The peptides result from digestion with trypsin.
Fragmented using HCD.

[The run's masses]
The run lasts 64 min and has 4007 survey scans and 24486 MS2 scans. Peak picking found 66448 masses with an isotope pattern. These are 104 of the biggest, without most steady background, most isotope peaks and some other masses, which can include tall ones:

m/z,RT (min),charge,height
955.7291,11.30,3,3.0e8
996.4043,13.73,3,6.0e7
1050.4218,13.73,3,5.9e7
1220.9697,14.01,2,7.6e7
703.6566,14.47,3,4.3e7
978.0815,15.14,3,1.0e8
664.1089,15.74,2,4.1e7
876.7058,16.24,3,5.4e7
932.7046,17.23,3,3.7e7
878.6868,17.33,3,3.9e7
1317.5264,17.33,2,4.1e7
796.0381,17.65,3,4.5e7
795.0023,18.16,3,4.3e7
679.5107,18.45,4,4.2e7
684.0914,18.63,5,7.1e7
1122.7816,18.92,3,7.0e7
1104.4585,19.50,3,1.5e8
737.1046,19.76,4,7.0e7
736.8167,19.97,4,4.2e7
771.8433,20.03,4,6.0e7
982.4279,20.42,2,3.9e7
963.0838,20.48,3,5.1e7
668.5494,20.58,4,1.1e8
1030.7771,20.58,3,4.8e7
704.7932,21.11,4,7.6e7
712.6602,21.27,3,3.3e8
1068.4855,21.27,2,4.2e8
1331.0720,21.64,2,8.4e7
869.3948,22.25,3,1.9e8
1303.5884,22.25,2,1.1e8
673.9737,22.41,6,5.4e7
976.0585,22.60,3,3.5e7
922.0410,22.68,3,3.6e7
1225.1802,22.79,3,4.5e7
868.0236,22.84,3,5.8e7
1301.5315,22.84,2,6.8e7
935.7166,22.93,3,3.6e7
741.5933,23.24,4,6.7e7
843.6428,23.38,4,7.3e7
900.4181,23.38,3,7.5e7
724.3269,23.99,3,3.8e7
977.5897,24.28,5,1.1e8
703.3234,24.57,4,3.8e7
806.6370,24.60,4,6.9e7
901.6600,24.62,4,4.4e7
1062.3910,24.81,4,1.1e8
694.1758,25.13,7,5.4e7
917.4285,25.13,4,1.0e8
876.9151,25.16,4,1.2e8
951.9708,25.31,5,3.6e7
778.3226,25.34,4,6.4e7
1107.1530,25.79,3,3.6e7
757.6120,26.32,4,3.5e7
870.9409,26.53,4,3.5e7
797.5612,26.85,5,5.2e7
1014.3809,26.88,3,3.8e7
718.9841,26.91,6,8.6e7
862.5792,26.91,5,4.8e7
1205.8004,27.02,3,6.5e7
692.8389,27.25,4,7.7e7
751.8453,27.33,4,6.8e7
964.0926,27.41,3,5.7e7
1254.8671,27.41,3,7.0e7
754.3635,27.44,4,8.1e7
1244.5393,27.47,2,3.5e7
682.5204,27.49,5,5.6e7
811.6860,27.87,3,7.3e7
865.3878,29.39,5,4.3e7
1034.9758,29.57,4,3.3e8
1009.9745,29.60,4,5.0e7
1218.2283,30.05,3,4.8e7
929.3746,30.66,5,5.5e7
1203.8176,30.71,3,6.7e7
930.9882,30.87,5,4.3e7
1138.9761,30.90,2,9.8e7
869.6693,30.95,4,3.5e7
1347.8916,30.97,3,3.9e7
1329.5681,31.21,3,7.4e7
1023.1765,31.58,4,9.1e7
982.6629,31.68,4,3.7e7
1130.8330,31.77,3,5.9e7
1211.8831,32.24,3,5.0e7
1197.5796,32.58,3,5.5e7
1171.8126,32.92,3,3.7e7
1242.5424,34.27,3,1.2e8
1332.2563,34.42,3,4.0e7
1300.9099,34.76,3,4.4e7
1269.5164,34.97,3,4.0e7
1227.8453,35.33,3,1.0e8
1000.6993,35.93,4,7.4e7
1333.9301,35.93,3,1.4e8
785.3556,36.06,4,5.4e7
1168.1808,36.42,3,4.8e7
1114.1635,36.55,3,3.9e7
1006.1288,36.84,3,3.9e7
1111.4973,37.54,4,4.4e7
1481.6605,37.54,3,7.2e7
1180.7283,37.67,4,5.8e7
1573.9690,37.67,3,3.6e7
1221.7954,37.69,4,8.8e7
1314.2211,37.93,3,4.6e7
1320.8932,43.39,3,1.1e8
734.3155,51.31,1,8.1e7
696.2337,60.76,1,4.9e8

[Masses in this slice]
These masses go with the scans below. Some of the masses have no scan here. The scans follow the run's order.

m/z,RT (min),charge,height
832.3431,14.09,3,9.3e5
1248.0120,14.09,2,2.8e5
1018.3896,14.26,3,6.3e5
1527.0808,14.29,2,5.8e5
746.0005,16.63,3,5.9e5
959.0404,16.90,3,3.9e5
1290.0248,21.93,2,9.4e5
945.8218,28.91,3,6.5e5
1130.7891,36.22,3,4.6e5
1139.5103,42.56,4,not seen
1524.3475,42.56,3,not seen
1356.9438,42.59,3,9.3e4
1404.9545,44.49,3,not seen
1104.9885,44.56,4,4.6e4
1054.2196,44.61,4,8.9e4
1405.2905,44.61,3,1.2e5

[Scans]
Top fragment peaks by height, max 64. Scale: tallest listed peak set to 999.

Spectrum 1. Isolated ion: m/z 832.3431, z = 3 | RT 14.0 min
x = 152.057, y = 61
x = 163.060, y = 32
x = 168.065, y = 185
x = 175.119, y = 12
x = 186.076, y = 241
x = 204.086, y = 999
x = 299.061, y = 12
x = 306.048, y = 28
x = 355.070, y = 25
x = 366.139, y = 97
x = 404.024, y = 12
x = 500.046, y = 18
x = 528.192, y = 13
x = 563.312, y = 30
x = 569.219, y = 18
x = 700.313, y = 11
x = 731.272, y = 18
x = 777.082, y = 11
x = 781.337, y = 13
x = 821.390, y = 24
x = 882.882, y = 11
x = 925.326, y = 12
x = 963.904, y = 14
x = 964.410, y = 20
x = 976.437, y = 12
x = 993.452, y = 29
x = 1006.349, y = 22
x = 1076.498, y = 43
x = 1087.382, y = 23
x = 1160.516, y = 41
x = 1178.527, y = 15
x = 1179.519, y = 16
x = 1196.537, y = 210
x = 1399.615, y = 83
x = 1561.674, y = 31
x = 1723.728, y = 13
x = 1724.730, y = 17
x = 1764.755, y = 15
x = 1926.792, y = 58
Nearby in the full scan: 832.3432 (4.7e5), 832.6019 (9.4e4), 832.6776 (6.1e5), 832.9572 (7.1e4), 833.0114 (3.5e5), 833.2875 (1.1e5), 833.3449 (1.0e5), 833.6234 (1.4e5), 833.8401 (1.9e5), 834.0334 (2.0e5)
Top candidate: N[Glycan:HexNAc5Hex3]NSDISSTR
Reliability: 90%
Ion assignments: {"168.065": "HexNAc-2H2O", "175.119": "y1", "186.076": "HexNAc-H2O", "204.086": "HexNAc", "366.139": "HexHexNAc", "528.192": "Hex2HexNAc", "563.312": "y5", "700.313": "Y2²⁺", "781.337": "Y3²⁺", "993.452": "Y0", "1196.537": "Y1", "1399.615": "Y2", "1561.674": "Y3", "1723.728": "Y4", "1724.730": "Y4 13C"}

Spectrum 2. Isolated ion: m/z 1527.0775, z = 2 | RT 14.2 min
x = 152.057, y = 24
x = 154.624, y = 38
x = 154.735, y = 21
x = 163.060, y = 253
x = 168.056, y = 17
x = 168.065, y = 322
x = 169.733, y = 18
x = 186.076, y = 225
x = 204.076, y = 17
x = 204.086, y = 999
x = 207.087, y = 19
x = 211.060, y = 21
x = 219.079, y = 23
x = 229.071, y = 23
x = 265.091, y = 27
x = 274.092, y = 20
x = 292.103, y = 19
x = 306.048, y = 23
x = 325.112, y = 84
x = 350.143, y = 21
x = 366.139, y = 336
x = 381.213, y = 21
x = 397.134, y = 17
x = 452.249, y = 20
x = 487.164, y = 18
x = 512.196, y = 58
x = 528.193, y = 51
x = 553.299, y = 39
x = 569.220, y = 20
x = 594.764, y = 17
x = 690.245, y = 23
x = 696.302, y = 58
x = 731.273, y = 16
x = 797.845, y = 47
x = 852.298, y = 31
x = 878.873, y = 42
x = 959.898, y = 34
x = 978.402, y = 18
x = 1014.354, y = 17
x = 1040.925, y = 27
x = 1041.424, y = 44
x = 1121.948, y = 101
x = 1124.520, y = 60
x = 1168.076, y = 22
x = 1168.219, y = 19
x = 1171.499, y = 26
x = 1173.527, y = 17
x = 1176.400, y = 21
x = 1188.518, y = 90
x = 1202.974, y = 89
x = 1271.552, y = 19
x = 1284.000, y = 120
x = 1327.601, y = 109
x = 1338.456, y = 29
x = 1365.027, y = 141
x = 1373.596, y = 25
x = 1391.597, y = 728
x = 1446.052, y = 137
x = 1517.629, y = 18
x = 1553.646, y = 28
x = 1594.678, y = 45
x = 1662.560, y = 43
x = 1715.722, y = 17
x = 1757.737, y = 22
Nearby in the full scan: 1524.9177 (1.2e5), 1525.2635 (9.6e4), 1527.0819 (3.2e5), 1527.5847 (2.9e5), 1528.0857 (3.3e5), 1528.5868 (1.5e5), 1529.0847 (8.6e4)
Top candidate: AM[Oxidation]SSNETAAYK plus an N-glycan near 1865 Da; its composition is open
Reliability: 90%
Ion assignments: {"168.065": "HexNAc-2H2O", "186.076": "HexNAc-H2O", "204.086": "HexNAc", "219.079": "b2", "366.139": "HexHexNAc", "381.213": "y3", "452.249": "y4", "528.193": "Hex2HexNAc", "553.299": "y5", "594.764": "Y0²⁺", "696.302": "Y1²⁺", "797.845": "Y2²⁺", "878.873": "Y3²⁺", "959.898": "Y4²⁺", "1040.925": "Y5²⁺", "1041.424": "Y5²⁺ 13C", "1188.518": "Y0", "1391.597": "Y1", "1594.678": "Y2"}

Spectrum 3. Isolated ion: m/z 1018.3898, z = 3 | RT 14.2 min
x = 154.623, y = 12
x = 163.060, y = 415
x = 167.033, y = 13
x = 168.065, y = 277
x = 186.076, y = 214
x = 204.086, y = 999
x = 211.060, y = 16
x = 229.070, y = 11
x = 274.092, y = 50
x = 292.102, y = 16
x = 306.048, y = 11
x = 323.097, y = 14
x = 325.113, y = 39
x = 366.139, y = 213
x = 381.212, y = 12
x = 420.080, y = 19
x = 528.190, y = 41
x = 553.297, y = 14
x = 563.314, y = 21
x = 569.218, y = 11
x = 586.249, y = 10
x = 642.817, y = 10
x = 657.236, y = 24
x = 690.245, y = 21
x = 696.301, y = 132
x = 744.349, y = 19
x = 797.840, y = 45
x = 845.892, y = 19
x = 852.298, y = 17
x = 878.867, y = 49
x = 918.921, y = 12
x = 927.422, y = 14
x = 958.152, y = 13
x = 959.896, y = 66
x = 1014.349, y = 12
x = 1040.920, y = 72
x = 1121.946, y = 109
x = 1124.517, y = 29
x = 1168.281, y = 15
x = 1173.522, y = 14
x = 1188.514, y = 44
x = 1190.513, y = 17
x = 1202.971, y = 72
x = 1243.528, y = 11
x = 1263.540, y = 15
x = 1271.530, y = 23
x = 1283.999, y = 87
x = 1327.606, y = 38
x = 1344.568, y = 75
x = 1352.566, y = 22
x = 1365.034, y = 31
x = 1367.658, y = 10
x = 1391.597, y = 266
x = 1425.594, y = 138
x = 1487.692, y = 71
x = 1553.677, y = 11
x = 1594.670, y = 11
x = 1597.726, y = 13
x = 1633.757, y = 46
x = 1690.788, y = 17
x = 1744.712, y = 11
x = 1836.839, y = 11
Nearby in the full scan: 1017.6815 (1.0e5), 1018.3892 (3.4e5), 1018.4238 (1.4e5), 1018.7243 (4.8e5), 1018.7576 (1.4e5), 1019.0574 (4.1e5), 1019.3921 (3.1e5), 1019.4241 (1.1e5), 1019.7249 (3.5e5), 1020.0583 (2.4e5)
Top candidate: AM[Oxidation]SSNETAAYK plus an N-glycan near 1865 Da; its composition is open
Reliability: 90%
Ion assignments: {"168.065": "HexNAc-2H2O", "186.076": "HexNAc-H2O", "204.086": "HexNAc", "366.139": "HexHexNAc", "381.212": "y3", "528.190": "Hex2HexNAc", "553.297": "y5", "586.249": "Y3³⁺", "696.301": "Y1²⁺", "797.840": "Y2²⁺", "878.867": "Y3²⁺", "959.896": "Y4²⁺", "1040.920": "Y5²⁺", "1188.514": "Y0", "1391.597": "Y1", "1594.670": "Y2"}

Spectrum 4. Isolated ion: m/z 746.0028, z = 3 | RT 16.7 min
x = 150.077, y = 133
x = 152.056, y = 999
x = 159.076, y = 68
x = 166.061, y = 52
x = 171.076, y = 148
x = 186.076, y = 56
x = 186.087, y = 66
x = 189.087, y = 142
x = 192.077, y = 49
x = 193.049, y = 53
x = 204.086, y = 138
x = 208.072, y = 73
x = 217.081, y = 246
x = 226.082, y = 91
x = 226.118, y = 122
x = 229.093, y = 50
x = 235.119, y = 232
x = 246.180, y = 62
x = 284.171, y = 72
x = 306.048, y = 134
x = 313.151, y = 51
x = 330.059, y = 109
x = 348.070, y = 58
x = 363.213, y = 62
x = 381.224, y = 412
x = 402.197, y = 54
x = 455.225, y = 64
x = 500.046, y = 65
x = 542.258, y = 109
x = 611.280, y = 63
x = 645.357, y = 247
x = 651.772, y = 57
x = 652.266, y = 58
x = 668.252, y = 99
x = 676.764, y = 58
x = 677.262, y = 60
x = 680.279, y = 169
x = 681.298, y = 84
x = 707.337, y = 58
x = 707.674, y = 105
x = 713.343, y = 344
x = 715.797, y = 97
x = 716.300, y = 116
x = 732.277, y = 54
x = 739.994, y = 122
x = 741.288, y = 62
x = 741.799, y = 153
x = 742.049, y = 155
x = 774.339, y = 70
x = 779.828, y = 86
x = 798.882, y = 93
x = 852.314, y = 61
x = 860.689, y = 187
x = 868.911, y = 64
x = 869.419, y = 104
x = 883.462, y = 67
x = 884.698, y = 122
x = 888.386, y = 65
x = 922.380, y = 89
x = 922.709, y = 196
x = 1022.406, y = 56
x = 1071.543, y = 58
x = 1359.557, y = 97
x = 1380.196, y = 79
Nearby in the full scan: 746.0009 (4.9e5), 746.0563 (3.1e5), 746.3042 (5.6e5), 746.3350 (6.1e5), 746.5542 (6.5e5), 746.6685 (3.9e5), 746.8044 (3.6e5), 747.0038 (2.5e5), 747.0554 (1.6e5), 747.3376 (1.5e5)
Top candidate: TGDKAS[Phospho]PDQNASTHTPQSSVK
Reliability: 85%
Close rivals: another sequence or form (15%)
Ion assignments: {"159.076": "b2", "246.180": "y2", "313.151": "internal PQS", "402.197": "b4", "455.225": "b5-H2O", "542.258": "b6-H3PO4", "645.357": "y6", "677.262": "b13²⁺", "713.343": "prec-H3PO4³⁺", "739.994": "prec-H2O³⁺", "798.882": "y15²⁺", "852.314": "b8", "868.911": "y17-H3PO4²⁺", "869.419": "y17-H3PO4²⁺ 13C", "883.462": "y8", "1071.543": "y10"}

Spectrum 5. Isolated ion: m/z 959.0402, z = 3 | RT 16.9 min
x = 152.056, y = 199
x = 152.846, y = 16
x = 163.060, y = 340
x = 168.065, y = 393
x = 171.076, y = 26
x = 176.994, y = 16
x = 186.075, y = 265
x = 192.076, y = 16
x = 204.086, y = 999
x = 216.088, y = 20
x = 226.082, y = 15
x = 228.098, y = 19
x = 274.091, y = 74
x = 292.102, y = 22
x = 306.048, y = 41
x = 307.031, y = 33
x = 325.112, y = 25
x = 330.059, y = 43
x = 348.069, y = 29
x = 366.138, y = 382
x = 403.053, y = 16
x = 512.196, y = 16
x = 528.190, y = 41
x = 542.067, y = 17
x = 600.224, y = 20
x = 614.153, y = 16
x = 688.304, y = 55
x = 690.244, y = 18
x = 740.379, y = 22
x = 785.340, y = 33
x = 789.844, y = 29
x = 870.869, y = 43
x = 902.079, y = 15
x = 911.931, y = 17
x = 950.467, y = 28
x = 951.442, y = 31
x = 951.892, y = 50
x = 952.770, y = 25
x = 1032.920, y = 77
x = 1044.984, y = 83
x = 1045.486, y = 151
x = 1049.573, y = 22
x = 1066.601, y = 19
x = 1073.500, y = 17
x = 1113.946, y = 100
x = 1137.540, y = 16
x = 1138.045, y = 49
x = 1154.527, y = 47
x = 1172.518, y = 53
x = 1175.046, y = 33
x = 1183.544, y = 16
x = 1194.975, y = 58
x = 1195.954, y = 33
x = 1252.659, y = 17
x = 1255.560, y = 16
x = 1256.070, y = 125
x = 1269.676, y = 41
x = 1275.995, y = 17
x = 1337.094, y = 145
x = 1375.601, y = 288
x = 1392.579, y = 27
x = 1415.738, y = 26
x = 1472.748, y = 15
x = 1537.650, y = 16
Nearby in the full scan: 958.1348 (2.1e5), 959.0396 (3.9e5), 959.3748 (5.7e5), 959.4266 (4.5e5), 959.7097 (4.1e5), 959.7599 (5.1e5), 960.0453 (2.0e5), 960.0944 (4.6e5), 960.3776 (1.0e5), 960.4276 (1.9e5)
Top candidate: not identified

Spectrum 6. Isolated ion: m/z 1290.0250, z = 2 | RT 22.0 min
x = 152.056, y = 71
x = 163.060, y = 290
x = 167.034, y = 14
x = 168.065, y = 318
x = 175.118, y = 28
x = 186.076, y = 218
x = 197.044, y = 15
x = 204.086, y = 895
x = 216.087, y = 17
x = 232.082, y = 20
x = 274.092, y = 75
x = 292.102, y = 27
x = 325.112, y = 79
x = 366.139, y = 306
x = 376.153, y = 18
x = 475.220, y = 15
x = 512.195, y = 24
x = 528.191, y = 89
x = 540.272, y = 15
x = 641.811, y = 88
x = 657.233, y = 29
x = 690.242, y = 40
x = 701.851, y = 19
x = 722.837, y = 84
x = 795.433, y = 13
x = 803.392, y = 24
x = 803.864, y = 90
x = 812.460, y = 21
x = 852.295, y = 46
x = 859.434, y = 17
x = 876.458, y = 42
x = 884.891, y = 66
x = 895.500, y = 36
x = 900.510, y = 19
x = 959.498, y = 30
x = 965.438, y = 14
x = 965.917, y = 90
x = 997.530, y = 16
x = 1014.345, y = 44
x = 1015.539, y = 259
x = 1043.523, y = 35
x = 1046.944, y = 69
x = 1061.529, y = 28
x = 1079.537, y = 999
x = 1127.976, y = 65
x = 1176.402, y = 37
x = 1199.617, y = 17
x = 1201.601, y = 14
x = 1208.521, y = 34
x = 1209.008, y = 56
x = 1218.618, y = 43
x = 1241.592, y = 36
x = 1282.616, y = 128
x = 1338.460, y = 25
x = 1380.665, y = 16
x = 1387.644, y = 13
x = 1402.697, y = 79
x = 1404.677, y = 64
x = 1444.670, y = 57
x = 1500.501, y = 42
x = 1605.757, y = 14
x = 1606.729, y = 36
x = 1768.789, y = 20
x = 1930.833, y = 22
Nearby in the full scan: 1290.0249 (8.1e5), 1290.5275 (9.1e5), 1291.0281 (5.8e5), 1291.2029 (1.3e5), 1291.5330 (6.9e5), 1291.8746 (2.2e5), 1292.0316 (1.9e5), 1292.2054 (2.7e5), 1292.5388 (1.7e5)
Top candidate: DLM[Oxidation]VINR plus an N-glycan near 1703 Da; its composition is open
Reliability: 90%
Ion assignments: {"168.065": "HexNAc-2H2O", "175.118": "y1", "186.076": "HexNAc-H2O", "204.086": "HexNAc", "366.139": "HexHexNAc", "376.153": "b3", "475.220": "b4", "528.191": "Hex2HexNAc", "540.272": "Y1²⁺", "641.811": "Y2²⁺", "722.837": "Y3²⁺", "803.864": "Y4²⁺", "876.458": "Y0", "884.891": "Y5²⁺", "1079.537": "Y1", "1282.616": "Y2", "1444.670": "Y3", "1606.729": "Y4", "1768.789": "Y5"}

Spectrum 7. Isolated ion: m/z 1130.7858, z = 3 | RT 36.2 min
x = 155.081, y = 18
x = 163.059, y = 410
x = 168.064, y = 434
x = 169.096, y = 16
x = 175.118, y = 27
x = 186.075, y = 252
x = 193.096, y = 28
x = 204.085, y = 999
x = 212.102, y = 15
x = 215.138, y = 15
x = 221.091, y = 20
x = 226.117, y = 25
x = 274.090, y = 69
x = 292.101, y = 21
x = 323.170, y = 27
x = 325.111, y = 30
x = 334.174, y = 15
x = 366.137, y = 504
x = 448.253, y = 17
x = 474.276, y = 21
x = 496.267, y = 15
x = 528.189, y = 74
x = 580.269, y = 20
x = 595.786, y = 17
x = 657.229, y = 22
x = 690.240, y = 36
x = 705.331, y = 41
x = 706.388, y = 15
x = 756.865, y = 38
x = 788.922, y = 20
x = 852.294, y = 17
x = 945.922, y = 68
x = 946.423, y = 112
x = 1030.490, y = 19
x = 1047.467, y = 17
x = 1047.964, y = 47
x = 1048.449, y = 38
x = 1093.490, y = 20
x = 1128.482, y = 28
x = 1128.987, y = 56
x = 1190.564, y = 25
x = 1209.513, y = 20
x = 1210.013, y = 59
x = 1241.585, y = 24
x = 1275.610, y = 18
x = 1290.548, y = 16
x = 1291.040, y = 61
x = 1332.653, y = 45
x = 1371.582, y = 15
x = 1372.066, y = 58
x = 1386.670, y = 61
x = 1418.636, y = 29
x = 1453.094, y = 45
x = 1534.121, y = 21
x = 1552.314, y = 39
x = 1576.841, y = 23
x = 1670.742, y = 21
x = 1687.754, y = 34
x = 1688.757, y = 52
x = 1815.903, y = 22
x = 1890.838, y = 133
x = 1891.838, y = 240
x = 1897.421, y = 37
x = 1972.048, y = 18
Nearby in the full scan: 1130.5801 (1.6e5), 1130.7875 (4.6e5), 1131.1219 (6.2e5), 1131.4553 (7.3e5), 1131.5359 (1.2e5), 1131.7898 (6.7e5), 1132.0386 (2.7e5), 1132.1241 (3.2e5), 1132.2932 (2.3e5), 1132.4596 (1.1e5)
Top candidate: no peptide assigned

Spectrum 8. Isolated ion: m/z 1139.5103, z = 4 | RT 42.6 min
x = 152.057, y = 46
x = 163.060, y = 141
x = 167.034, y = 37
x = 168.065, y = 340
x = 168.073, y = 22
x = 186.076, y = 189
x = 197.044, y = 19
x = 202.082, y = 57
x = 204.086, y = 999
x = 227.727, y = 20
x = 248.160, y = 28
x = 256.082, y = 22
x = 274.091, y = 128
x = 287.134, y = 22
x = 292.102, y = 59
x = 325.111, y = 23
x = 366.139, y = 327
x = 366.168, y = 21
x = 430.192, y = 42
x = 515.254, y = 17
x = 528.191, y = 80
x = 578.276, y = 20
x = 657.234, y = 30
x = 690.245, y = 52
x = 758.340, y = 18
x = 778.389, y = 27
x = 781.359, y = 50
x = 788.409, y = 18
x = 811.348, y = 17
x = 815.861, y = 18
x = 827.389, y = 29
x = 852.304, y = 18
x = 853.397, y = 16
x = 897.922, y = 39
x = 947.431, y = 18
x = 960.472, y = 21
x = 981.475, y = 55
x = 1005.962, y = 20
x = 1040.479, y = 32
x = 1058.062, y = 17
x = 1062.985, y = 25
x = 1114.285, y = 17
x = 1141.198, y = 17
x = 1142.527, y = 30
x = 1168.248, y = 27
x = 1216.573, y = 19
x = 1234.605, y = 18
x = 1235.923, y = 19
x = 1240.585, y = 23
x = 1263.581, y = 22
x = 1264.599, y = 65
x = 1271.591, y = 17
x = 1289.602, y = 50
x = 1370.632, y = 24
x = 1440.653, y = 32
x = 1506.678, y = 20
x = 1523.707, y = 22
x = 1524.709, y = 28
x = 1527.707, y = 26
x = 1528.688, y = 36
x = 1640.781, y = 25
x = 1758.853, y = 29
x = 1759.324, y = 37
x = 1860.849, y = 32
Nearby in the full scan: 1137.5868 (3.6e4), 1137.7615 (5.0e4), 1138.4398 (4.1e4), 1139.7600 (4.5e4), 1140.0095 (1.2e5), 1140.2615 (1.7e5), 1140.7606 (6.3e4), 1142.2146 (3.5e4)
Top candidate: unidentified

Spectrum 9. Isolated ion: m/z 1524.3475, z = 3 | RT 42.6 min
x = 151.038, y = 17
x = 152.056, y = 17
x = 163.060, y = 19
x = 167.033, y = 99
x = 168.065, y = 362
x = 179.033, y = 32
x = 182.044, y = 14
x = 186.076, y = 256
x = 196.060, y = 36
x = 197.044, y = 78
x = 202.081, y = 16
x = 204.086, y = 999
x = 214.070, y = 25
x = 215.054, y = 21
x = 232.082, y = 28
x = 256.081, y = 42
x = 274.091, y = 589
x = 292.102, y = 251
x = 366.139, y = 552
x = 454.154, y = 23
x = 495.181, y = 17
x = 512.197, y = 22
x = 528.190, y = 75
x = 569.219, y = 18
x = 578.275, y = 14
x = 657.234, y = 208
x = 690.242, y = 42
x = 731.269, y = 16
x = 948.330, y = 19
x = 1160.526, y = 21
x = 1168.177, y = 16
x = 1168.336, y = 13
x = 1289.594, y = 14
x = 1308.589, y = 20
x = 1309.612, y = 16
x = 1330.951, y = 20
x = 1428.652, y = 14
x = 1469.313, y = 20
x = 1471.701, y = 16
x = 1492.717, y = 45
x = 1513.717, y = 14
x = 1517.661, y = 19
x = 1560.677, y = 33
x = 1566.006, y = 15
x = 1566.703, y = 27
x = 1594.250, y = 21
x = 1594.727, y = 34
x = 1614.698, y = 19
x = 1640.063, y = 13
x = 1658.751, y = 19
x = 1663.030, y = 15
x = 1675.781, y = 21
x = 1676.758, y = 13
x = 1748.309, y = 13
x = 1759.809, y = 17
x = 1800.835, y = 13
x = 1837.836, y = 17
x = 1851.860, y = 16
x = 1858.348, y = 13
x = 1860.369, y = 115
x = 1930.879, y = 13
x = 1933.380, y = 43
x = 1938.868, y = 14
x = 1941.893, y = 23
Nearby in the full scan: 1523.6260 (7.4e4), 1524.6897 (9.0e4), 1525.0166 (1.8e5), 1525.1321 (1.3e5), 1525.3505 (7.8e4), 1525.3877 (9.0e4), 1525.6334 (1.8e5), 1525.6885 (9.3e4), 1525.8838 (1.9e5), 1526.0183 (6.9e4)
Top candidate: unknown

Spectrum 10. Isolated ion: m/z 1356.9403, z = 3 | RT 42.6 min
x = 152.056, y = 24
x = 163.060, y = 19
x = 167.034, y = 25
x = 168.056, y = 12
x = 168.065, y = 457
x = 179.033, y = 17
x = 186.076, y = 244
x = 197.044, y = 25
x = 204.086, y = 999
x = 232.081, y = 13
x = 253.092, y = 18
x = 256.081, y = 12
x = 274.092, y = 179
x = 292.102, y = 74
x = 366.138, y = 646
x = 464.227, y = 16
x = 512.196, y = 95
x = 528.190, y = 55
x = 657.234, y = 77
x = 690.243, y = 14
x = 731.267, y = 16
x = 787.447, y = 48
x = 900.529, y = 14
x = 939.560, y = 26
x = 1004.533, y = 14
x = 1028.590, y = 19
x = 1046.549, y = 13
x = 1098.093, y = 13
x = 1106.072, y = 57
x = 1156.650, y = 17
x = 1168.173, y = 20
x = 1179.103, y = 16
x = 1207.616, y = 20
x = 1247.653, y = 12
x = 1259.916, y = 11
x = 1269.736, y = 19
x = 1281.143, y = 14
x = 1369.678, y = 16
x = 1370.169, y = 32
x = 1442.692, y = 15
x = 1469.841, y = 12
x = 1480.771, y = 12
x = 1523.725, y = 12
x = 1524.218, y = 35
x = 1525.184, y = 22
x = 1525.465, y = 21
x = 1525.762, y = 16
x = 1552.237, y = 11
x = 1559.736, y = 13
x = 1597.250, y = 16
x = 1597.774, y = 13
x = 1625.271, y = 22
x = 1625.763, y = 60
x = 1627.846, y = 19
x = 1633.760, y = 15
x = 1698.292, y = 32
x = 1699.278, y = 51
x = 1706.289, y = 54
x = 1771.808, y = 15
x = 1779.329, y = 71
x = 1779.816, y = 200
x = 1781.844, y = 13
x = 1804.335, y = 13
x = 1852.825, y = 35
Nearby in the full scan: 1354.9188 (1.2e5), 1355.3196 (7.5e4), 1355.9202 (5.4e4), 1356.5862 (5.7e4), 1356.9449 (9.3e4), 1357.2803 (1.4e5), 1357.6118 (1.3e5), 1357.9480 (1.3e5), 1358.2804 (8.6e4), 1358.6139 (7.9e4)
Top candidate: DHN[Glycan:HexNAc4Hex5Fuc1NeuAc1]ATSILQQLPLLSAMR with an M+1 precursor
Reliability: 90%
Ion assignments: {"168.065": "HexNAc-2H2O", "186.076": "HexNAc-H2O", "204.086": "HexNAc", "253.092": "b2", "274.092": "NeuAc-H2O", "292.102": "NeuAc", "366.138": "HexHexNAc", "464.227": "y4", "512.196": "HexHexNAcFuc", "528.190": "Hex2HexNAc", "657.234": "HexHexNAcNeuAc", "787.447": "y7", "900.529": "y8", "1004.533": "Y0²⁺", "1028.590": "y9", "1106.072": "Y1²⁺", "1156.650": "y10", "1179.103": "Y1+Fuc²⁺", "1207.616": "Y2²⁺", "1269.736": "y11", "1369.678": "Y4²⁺", "1370.169": "Y4²⁺ 13C", "1469.841": "y13"}

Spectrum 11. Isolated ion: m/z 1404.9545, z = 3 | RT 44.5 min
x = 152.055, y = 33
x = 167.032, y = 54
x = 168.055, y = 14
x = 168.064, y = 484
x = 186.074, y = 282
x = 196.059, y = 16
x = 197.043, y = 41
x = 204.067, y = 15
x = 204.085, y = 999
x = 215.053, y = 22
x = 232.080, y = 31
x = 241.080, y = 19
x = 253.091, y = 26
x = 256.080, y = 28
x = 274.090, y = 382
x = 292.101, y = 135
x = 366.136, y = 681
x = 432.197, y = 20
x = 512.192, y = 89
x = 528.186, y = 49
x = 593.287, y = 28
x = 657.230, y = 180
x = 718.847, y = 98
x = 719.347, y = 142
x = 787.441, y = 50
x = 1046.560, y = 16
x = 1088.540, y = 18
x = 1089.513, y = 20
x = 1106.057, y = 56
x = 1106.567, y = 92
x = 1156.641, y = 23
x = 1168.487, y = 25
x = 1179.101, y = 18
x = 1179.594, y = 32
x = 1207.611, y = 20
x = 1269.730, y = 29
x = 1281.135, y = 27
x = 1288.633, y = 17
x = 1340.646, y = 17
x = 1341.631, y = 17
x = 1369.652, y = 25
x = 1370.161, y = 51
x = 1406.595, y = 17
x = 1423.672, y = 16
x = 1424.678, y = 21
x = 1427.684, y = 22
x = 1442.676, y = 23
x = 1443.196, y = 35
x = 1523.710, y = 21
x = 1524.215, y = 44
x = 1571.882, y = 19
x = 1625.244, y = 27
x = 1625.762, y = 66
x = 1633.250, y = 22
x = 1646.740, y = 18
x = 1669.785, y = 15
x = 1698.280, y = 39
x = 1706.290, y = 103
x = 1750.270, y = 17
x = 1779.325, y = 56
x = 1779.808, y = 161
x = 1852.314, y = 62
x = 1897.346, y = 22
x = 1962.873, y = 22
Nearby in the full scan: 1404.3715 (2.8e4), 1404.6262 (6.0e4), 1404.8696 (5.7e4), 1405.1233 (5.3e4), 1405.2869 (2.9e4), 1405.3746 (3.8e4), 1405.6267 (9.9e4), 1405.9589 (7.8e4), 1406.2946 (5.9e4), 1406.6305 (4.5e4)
Top candidate: DHNATSILQQLPLLSAMR carrying about 2205 Da of N-glycan of unsettled composition
Reliability: 90%
Ion assignments: {"168.064": "HexNAc-2H2O", "186.074": "HexNAc-H2O", "204.085": "HexNAc", "253.091": "b2", "274.090": "NeuAc-H2O", "292.101": "NeuAc", "366.136": "HexHexNAc", "528.186": "Hex2HexNAc", "657.230": "HexHexNAcNeuAc", "787.441": "y7", "1106.057": "Y1²⁺", "1106.567": "Y1²⁺ 13C", "1156.641": "y10", "1207.611": "Y2²⁺", "1269.730": "y11", "1288.633": "Y3²⁺", "1369.652": "Y4²⁺", "1370.161": "Y4²⁺ 13C"}

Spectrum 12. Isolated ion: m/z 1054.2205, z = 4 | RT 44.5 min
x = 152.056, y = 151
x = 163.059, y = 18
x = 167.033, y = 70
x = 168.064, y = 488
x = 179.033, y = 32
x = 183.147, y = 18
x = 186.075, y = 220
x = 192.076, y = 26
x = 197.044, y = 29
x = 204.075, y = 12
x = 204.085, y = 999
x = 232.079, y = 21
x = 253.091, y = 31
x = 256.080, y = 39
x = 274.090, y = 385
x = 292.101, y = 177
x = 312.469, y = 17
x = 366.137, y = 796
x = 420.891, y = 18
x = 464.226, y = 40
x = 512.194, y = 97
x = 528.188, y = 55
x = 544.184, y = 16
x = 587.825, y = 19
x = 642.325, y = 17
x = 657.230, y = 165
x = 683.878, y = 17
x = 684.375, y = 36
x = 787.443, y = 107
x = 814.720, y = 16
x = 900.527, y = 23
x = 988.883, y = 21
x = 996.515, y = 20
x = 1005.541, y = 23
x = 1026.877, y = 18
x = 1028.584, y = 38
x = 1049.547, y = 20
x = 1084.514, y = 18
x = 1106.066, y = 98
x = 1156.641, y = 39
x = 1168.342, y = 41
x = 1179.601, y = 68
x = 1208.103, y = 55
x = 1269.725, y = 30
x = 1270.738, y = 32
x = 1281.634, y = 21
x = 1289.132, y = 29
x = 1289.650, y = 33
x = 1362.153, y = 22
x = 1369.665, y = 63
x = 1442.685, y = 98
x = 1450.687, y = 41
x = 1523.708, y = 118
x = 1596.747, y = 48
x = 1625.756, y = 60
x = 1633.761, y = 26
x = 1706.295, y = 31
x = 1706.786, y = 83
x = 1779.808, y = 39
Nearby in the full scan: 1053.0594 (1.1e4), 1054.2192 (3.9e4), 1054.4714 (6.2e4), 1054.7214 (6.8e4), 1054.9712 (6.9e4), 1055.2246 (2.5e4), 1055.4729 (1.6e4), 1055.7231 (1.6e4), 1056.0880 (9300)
Top candidate: DHNATSILQQLPLLSAMR carrying about 2206 Da of N-glycan of unsettled composition
Reliability: 90%
Ion assignments: {"168.064": "HexNAc-2H2O", "186.075": "HexNAc-H2O", "204.085": "HexNAc", "253.091": "b2", "274.090": "NeuAc-H2O", "292.101": "NeuAc", "366.137": "HexHexNAc", "464.226": "y4", "512.194": "HexHexNAcFuc", "528.188": "Hex2HexNAc", "657.230": "HexHexNAcNeuAc", "787.443": "y7", "900.527": "y8", "1028.584": "y9", "1106.066": "Y1²⁺", "1156.641": "y10", "1269.725": "y11", "1270.738": "y11 13C", "1369.665": "Y4²⁺", "1450.687": "Y5²⁺"}

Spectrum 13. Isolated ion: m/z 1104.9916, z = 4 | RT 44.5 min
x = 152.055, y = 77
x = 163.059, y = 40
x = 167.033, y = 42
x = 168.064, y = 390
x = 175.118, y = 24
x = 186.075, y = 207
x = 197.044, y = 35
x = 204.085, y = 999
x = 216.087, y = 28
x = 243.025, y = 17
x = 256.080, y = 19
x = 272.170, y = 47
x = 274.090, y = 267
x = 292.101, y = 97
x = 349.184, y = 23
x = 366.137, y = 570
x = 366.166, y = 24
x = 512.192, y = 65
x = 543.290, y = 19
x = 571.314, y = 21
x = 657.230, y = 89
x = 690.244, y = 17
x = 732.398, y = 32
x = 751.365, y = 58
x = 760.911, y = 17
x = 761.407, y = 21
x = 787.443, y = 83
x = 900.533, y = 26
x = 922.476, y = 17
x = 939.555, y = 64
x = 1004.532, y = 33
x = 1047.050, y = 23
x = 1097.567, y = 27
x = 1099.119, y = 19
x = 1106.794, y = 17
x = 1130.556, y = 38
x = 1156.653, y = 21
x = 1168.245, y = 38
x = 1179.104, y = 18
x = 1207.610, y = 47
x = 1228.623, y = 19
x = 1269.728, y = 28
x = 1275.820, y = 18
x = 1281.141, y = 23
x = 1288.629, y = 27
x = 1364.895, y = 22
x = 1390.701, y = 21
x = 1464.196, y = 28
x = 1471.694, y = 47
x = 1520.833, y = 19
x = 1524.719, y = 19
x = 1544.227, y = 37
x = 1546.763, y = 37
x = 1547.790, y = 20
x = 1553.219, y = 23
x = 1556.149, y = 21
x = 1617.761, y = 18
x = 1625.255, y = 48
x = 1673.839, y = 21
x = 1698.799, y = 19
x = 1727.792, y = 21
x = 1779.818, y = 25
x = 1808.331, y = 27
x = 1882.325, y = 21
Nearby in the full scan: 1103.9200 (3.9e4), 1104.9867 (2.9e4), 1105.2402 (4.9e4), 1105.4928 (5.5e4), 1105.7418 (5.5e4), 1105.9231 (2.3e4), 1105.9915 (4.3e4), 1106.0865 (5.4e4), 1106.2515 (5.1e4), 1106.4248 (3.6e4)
Top candidate: DHNATSILQQLPLLSAMR with an N-glycan of about 2409 Da, composition not settled
Reliability: 90%
Ion assignments: {"168.064": "HexNAc-2H2O", "175.118": "y1", "186.075": "HexNAc-H2O", "204.085": "HexNAc", "274.090": "NeuAc-H2O", "292.101": "NeuAc", "366.137": "HexHexNAc", "512.192": "HexHexNAcFuc", "657.230": "HexHexNAcNeuAc", "787.443": "y7", "900.533": "y8", "1004.532": "Y0²⁺", "1156.653": "y10", "1179.104": "Y1+Fuc²⁺", "1207.610": "Y2²⁺", "1269.728": "y11", "1288.629": "Y3²⁺"}

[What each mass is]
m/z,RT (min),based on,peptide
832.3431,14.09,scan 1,N[Glycan:HexNAc5Hex3]NSDISSTR
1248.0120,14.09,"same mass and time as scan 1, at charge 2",N[Glycan:HexNAc5Hex3]NSDISSTR
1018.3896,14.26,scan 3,AM[Oxidation]SSNETAAYK carrying about 1865 Da of N-glycan of unsettled composition
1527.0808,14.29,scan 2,"AM[Oxidation]SSNETAAYK, glycosylated (about 1865 Da of glycan, composition uncertain)"
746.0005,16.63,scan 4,TGDKAS[Phospho]PDQNASTHTPQSSVK
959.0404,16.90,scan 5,not assigned
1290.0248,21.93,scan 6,"DLM[Oxidation]VINR with an N-glycan of about 1703 Da, composition not settled"
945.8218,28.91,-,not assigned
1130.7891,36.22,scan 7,not assigned
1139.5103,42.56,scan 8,not assigned
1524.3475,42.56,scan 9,not assigned
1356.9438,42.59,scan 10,DHN[Glycan:HexNAc4Hex5Fuc1NeuAc1]ATSILQQLPLLSAMR with an M+1 precursor
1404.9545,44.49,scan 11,"DHNATSILQQLPLLSAMR with an N-glycan of about 2205 Da, composition not settled"
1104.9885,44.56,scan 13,"DHNATSILQQLPLLSAMR, glycosylated (about 2409 Da of glycan, composition uncertain)"
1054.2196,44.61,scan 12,DHNATSILQQLPLLSAMR carrying about 2206 Da of N-glycan of unsettled composition
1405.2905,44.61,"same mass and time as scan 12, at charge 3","DHNATSILQQLPLLSAMR, glycosylated (about 2206 Da of glycan, composition uncertain)"